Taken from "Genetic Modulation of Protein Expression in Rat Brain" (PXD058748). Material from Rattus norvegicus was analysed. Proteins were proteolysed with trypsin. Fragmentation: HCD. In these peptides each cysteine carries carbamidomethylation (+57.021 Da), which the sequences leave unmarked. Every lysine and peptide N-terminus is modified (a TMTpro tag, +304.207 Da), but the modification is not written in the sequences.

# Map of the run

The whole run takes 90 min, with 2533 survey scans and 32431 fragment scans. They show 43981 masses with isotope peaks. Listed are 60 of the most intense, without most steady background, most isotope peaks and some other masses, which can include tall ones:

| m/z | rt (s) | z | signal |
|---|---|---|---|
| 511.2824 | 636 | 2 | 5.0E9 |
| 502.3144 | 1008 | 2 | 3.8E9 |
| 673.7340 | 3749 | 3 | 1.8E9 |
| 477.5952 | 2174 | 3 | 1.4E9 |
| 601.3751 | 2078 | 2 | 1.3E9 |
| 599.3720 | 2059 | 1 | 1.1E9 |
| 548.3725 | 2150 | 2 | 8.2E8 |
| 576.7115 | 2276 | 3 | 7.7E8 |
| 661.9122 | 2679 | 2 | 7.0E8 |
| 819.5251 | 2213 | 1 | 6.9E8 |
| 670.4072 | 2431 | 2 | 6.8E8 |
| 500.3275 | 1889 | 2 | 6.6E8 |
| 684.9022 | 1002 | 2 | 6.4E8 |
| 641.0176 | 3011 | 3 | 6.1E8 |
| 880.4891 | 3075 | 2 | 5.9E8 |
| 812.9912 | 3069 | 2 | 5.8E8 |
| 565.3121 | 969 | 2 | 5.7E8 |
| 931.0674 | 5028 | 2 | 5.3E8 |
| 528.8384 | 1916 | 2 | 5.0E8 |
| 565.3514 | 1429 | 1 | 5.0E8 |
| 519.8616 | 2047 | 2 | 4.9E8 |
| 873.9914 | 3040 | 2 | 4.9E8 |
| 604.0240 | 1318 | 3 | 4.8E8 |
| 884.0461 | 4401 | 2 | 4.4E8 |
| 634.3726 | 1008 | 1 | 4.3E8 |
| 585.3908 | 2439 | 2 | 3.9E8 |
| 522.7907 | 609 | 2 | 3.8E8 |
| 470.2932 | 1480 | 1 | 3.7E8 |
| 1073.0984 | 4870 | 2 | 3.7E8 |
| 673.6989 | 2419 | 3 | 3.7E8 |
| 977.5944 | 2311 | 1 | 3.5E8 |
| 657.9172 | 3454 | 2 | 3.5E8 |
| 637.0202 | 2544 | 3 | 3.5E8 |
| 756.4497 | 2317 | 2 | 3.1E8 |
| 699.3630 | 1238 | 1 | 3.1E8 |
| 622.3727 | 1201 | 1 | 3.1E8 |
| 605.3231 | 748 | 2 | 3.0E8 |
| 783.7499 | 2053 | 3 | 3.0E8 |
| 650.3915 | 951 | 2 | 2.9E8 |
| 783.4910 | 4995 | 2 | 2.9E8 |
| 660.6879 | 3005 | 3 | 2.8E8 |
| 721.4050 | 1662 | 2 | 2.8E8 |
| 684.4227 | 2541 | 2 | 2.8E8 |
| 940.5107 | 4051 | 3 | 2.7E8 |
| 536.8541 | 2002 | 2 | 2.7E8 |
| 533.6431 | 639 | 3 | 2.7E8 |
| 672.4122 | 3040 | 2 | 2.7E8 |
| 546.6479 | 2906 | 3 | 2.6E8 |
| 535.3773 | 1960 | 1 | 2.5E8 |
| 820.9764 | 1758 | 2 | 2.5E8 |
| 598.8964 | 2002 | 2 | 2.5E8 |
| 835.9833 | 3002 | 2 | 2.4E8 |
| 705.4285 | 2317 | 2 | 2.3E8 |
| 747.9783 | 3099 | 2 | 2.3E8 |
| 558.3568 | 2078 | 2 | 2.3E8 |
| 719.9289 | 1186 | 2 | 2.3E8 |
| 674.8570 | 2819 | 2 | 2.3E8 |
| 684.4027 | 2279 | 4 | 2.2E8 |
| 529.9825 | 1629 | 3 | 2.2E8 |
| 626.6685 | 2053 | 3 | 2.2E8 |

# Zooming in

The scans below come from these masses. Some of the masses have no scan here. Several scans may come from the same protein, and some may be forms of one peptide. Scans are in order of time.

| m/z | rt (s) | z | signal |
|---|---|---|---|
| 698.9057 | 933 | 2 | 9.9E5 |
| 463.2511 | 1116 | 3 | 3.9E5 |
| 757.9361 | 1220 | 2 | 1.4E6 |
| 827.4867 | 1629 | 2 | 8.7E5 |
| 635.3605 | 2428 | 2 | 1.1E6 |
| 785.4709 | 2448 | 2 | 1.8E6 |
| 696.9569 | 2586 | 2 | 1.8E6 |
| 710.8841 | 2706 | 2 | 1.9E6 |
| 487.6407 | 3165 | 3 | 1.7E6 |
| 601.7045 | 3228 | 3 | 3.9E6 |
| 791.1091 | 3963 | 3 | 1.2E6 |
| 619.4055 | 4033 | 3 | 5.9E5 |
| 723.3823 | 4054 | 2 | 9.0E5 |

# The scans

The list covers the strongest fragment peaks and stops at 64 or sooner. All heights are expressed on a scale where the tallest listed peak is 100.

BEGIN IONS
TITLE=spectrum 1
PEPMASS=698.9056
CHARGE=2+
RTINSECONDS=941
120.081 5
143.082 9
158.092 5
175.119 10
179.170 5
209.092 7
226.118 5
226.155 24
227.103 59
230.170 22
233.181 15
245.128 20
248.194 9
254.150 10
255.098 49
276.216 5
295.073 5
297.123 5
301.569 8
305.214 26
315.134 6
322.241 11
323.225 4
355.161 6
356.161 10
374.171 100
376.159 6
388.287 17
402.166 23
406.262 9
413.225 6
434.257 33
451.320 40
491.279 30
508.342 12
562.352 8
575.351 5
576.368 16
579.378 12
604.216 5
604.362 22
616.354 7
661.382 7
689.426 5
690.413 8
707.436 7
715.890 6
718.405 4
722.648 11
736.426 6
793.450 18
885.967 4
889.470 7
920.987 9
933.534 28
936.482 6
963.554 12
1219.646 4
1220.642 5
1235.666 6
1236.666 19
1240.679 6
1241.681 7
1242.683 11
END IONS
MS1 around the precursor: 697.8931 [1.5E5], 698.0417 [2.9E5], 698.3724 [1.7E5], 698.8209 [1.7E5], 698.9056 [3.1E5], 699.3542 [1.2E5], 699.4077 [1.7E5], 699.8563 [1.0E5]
Interpreted peaks:
305.214  tag ion
406.262  a1
434.257  b1
451.320  y1
491.279  b2
508.342  y2
576.368  a3
604.362  b3
661.382  b4
690.413  a5
718.405  b5
736.426  y5
793.450  y6
889.470  b7
963.554  y8
Peptide call: EGIGGGNGK, probability 99%

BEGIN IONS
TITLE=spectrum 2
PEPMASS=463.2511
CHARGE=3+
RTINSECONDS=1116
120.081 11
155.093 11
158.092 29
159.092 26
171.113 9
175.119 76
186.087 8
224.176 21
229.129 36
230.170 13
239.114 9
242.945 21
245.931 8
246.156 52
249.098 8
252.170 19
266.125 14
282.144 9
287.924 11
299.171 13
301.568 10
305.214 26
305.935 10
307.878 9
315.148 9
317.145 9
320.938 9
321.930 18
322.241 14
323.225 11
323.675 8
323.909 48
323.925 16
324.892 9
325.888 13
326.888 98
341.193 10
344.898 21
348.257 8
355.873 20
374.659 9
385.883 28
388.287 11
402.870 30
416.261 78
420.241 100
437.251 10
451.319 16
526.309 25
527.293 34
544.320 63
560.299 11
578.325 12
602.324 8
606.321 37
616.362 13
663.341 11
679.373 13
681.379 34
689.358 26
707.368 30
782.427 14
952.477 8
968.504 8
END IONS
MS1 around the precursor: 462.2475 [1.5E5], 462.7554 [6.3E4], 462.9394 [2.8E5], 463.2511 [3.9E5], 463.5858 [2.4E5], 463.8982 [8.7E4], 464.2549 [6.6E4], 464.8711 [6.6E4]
Interpreted peaks:
158.092  y1-NH3
159.092  imm(W)
171.113  GI internal
175.119  y1
186.087  QG internal
229.129  y2-NH3
239.114  TH internal
246.156  y2
266.125  HQ internal
299.171  QGI internal
305.214  tag ion
341.193  y6²⁺
416.261  y4
420.241  b1
527.293  y5-NH3
544.320  y5
578.325  a2
606.321  b2
679.373  a3
681.379  y6
689.358  b3-H2O
707.368  b3
782.427  y7
968.504  y8
Peptide call: DWTHQGIAR, probability 99%

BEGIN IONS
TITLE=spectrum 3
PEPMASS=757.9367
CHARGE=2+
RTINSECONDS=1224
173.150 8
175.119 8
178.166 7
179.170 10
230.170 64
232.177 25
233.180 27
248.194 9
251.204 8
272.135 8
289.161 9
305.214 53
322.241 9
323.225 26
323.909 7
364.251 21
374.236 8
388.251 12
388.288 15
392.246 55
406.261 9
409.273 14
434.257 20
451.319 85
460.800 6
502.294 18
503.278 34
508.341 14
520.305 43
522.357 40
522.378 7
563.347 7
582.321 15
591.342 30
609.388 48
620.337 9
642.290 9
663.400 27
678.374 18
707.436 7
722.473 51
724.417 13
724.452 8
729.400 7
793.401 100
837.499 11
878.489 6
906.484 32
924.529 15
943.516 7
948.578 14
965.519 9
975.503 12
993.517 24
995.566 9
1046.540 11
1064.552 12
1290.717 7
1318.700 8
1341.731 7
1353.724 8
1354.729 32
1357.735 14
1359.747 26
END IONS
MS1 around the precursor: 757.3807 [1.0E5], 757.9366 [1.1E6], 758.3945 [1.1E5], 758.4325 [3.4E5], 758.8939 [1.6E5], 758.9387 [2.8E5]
Interpreted peaks:
305.214  tag ion
364.251  a1
392.246  b1
451.319  y1
502.294  b2-H2O
503.278  b2-NH3
520.305  b2
522.357  y2
563.347  a3
591.342  b3
609.388  y3
678.374  b4
722.473  y4
793.401  b5
837.499  y5
878.489  a6
906.484  b6
924.529  y6
965.519  a7
975.503  b7-H2O
993.517  b7
995.566  y7
1046.540  b8-H2O
1064.552  b8
Peptide call: SQASDLSAK, probability 99%

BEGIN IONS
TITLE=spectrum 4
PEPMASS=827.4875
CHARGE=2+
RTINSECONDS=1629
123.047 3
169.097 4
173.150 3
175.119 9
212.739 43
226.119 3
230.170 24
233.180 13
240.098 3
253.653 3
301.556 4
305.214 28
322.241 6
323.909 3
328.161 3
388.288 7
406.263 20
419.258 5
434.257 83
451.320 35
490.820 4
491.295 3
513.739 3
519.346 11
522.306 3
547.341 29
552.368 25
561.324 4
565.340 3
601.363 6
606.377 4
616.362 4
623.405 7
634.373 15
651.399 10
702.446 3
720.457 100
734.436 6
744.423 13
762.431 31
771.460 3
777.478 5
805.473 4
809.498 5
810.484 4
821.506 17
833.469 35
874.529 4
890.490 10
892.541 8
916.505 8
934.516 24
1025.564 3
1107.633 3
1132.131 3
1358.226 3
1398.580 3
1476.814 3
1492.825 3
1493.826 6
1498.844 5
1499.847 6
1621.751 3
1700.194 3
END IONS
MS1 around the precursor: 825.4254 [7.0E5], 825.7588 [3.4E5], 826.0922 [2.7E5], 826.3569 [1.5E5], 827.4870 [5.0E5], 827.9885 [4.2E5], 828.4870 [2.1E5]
Interpreted peaks:
169.097  PA internal
305.214  tag ion
406.263  a1
434.257  b1
451.320  y1
519.346  a2
547.341  b2
552.368  y2
606.377  a3
616.362  b3-H2O
623.405  y3
634.373  b3
702.446  y4-H2O
720.457  y4
734.436  a4
744.423  b4-H2O
762.431  b4
805.473  a5
821.506  y5
833.469  b5
874.529  y6-H2O
892.541  y6
916.505  b6-H2O
934.516  b6
1107.633  y8
Peptide call: EISQATPATK, probability 99%

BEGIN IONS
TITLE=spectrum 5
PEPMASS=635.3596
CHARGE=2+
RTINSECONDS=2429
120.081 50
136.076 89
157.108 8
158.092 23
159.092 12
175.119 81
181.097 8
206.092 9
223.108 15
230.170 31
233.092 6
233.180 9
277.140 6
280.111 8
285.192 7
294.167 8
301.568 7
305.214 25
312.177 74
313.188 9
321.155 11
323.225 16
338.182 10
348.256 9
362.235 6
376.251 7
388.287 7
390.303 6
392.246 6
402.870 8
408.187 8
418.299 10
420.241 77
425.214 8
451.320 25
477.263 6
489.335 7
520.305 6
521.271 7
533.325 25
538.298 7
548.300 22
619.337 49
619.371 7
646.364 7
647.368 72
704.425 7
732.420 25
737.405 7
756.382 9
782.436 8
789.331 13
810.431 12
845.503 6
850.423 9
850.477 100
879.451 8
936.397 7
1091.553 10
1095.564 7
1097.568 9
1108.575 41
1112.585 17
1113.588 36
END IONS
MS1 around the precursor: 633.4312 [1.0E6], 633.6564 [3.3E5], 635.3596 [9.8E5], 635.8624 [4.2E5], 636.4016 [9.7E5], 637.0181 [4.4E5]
Interpreted peaks:
136.076  imm(Y)
157.108  y1-H2O
158.092  y1-NH3
175.119  y1
305.214  tag ion
313.188  GAAI internal
321.155  y2-NH3
338.182  y2
392.246  a1
408.187  y3-NH3
420.241  b1
425.214  y3
477.263  b2
520.305  a3
521.271  y4-NH3
538.298  y4
548.300  b3
619.337  b4
704.425  a5
732.420  b5
845.503  b6
850.477  y8
Peptide call: DGAAILSYR, probability 99%

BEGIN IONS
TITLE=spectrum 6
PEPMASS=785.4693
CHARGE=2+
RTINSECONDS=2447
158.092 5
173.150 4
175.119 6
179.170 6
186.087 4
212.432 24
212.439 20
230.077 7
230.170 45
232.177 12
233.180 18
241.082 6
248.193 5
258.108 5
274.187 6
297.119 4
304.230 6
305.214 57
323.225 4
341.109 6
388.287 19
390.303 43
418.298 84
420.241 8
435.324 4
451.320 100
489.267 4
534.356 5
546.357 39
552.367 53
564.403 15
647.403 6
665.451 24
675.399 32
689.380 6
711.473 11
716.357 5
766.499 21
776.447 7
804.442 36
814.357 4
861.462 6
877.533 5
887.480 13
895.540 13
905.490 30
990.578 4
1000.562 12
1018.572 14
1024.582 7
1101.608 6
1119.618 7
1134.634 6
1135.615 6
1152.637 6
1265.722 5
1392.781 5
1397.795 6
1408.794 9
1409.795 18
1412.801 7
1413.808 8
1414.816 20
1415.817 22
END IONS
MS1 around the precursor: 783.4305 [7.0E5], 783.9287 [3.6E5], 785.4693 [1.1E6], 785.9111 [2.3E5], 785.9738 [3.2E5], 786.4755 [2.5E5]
Interpreted peaks:
258.108  QE internal
305.214  tag ion
390.303  a1
418.298  b1
451.320  y1
534.356  y2-H2O
546.357  b2
552.367  y2
647.403  a3
665.451  y3
675.399  b3
766.499  y4
776.447  a4
804.442  b4
877.533  y5-H2O
887.480  b5-H2O
895.540  y5
905.490  b5
990.578  a6
1000.562  b6-H2O
1018.572  b6
1024.582  y6
1101.608  b7-H2O
1119.618  b7
1134.634  y7-H2O
1135.615  y7-NH3
1152.637  y7
Peptide call: LQEETLTK, probability 99%

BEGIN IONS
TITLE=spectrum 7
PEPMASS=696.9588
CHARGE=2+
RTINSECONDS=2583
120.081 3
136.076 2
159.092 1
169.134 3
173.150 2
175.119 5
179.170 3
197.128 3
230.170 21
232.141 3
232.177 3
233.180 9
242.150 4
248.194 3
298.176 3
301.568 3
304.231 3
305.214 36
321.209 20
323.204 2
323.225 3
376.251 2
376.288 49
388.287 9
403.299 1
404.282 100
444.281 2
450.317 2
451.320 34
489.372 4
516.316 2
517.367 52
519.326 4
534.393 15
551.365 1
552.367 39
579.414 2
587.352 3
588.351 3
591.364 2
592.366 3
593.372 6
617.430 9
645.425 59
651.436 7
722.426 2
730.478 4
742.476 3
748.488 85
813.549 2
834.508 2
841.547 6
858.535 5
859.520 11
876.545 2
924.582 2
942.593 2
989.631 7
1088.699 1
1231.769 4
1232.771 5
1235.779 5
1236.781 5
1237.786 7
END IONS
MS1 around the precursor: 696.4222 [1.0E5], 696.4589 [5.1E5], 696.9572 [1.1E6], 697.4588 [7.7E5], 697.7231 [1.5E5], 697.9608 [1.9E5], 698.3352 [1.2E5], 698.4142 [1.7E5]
Interpreted peaks:
169.134  PV-CO internal
197.128  PV internal
242.150  LQ internal
298.176  PVT internal
305.214  tag ion
376.288  a1
404.282  b1
451.320  y1
489.372  a2
517.367  b2
552.367  y2
617.430  a3
645.425  b3
651.436  y3
730.478  y4-H2O
742.476  b4
748.488  y4
813.549  a5
841.547  b5
858.535  y5-H2O
859.520  y5-NH3
876.545  y5
924.582  b6-H2O
942.593  b6
989.631  y6
Peptide call: VLQPVTK, probability 99%

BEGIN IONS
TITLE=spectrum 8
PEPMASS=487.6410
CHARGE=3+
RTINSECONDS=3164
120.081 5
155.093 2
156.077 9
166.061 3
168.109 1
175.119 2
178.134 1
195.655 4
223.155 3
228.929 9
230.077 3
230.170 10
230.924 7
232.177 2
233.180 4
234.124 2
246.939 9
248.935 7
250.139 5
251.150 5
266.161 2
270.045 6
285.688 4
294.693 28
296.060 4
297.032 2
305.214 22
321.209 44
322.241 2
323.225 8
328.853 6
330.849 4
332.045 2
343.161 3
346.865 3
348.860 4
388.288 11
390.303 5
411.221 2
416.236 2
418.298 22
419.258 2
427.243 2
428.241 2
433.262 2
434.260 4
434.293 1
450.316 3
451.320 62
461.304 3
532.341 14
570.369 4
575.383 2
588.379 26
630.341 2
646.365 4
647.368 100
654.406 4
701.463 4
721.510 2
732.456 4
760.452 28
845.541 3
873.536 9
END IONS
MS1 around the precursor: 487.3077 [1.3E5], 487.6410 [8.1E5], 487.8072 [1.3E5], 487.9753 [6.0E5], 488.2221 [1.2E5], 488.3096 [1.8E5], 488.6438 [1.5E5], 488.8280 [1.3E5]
Interpreted peaks:
223.155  LH-CO internal
230.077  ND internal
251.150  LH internal
294.693  y2²⁺
305.214  tag ion
343.161  NDL internal
390.303  a1
418.298  b1
434.293  y1-NH3
451.320  y1
532.341  b2
570.369  y2-H2O
588.379  y2
630.341  b3-NH3
647.368  b3
701.463  y3
732.456  a4
760.452  b4
845.541  a5
873.536  b5
Peptide call: LNDLLHK, probability 99%

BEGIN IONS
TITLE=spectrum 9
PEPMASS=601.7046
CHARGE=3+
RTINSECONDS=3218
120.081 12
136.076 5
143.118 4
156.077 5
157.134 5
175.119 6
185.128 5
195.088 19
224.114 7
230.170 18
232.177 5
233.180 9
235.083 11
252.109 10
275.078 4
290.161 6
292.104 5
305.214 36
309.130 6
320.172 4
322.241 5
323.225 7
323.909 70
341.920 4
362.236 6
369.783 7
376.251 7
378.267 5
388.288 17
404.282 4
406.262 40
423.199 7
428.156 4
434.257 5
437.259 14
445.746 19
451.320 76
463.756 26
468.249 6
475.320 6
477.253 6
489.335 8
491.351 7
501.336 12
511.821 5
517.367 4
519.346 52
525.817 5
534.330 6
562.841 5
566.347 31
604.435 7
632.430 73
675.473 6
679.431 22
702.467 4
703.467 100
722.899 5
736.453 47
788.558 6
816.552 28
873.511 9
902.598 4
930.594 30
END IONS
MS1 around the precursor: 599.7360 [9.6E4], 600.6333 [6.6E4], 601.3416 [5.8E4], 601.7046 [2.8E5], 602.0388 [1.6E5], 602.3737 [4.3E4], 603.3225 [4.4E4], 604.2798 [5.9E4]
Interpreted peaks:
157.134  LA-CO internal
185.128  LA internal
195.088  HG internal
224.114  NH-CO internal
252.109  NH internal
305.214  tag ion
309.130  NHG internal
378.267  a1
406.262  b1
423.199  HGLD internal
437.259  y5²⁺
451.320  y1
491.351  a2
501.336  b2-H2O
519.346  b2
525.817  b7-NH3²⁺
534.330  b7²⁺
562.841  b8²⁺
566.347  y2
604.435  a3
632.430  b3
675.473  a4
679.431  y3
703.467  b4
736.453  y4
788.558  a5
816.552  b5
873.511  y5
902.598  a6
930.594  b6
Peptide call: TILALNHGLDK, probability 99%

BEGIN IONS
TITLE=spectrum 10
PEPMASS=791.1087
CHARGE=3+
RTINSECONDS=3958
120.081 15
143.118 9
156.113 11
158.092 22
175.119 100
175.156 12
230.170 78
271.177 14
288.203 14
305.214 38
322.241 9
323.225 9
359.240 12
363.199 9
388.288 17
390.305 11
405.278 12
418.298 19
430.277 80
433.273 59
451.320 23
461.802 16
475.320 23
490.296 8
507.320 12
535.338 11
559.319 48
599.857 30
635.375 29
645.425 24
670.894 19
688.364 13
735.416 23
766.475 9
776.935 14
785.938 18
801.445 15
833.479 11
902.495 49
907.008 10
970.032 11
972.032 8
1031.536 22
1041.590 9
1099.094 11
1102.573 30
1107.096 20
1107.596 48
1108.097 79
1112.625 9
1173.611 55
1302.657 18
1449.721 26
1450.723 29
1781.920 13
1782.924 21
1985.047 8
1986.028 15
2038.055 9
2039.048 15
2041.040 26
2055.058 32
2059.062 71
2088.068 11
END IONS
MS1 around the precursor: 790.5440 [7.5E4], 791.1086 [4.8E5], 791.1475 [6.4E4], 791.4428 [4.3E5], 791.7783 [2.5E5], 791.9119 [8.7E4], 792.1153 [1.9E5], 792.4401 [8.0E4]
Interpreted peaks:
120.081  imm(F)
158.092  y1-NH3
175.119  y1
271.177  y2-NH3
288.203  y2
305.214  tag ion
359.240  y3
405.278  a1
430.277  y4
433.273  b1
461.802  b3²⁺
490.296  b2
535.338  b4²⁺
559.319  y5
599.857  b5²⁺
635.375  b6²⁺
670.894  b7²⁺
688.364  y6
735.416  b8²⁺
776.935  b9-H2O²⁺
785.938  b9²⁺
801.445  y7
833.479  b10-H2O²⁺
902.495  y8
907.008  b11²⁺
970.032  y15²⁺
1031.536  y9
1099.094  b15²⁺
1102.573  y10
1173.611  y11
1302.657  y12
1449.721  y13
1450.723  y13 13C
Peptide call: QGKFEAAETLEEAALR, probability 99%

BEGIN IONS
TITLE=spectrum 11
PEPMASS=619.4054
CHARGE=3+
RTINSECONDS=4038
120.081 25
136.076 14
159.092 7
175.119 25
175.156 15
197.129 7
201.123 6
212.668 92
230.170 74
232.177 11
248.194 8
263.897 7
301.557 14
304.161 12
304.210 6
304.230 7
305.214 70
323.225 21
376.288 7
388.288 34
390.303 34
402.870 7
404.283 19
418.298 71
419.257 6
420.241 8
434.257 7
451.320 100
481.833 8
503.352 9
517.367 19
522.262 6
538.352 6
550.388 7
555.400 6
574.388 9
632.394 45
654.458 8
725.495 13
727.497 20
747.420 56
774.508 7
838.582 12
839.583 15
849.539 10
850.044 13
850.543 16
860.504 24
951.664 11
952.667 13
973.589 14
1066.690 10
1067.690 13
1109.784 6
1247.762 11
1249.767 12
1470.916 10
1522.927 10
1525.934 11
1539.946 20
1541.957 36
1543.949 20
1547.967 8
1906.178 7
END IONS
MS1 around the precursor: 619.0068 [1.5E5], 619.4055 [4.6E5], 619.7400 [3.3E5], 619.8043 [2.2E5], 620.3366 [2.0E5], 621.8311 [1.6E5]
Interpreted peaks:
305.214  tag ion
390.303  a1
418.298  b1
451.320  y1
517.367  b2
555.400  y4²⁺
632.394  b3
747.420  b4
774.508  DILK internal
860.504  b5
973.589  b6
1109.784  y4
Peptide call: LVDDILKK, probability 95%

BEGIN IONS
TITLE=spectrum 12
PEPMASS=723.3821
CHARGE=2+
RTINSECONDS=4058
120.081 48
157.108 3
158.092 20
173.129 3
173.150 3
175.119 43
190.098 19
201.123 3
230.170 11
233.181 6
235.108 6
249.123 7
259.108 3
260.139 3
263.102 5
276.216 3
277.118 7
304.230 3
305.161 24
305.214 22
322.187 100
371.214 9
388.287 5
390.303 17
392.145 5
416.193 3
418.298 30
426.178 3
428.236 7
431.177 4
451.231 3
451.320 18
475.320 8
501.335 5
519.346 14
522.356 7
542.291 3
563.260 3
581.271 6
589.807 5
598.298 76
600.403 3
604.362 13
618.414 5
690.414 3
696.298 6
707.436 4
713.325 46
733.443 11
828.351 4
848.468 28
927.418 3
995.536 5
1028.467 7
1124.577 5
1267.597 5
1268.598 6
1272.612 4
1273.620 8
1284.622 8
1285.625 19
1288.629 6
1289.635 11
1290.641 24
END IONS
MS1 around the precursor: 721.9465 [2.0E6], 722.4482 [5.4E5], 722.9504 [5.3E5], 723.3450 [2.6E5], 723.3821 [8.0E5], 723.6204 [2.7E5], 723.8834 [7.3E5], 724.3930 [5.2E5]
Interpreted peaks:
120.081  imm(F)
157.108  y1-H2O
158.092  y1-NH3
173.129  TV-CO internal
175.119  y1
201.123  TV internal
235.108  DF-CO internal
249.123  FE-CO internal
259.108  FE-H2O internal
263.102  DF internal
277.118  FE internal
305.161  y2-NH3
305.214  tag ion
322.187  y2
390.303  a1
392.145  DFE internal
418.298  b1
431.177  TVDD internal
451.231  y3
501.335  b2-H2O
519.346  b2
581.271  y4-NH3
598.298  y4
600.403  b3-H2O
618.414  b3
696.298  y5-NH3
713.325  y5
733.443  b4
828.351  y6
848.468  b5
927.418  y7
995.536  b6
1028.467  y8
1124.577  b7
Peptide call: LTVDDFEFR, probability 99%

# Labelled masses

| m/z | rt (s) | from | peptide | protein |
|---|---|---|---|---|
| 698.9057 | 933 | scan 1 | EGIGGGNGK | Ddx42 |
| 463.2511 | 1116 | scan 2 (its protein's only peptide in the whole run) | DWTHQGIAR | Lpin2 (rests on one peptide) |
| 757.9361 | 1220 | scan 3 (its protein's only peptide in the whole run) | SQASDLSAK | Asap1 (rests on one peptide) |
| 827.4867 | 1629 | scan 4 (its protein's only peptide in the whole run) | EISQATPATK | Gpatch8 (rests on one peptide) |
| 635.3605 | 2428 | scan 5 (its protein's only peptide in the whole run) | DGAAILSYR | Nup210 (rests on one peptide) |
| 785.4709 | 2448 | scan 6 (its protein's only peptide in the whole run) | LQEETLTK | Khdrbs3 (rests on one peptide) |
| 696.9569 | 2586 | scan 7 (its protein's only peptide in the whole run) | VLQPVTK | Igsf3 (rests on one peptide) |
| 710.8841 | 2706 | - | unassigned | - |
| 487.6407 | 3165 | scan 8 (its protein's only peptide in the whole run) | LNDLLHK | Tdrd7 (rests on one peptide) |
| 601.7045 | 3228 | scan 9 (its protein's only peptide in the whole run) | TILALNHGLDK | Stim1 (rests on one peptide) |
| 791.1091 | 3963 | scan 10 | QGKFEAAETLEEAALR | Klc1 |
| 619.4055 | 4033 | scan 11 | LVDDILKK | Rab12 |
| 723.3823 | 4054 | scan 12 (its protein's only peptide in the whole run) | LTVDDFEFR | Ipo11 (rests on one peptide) |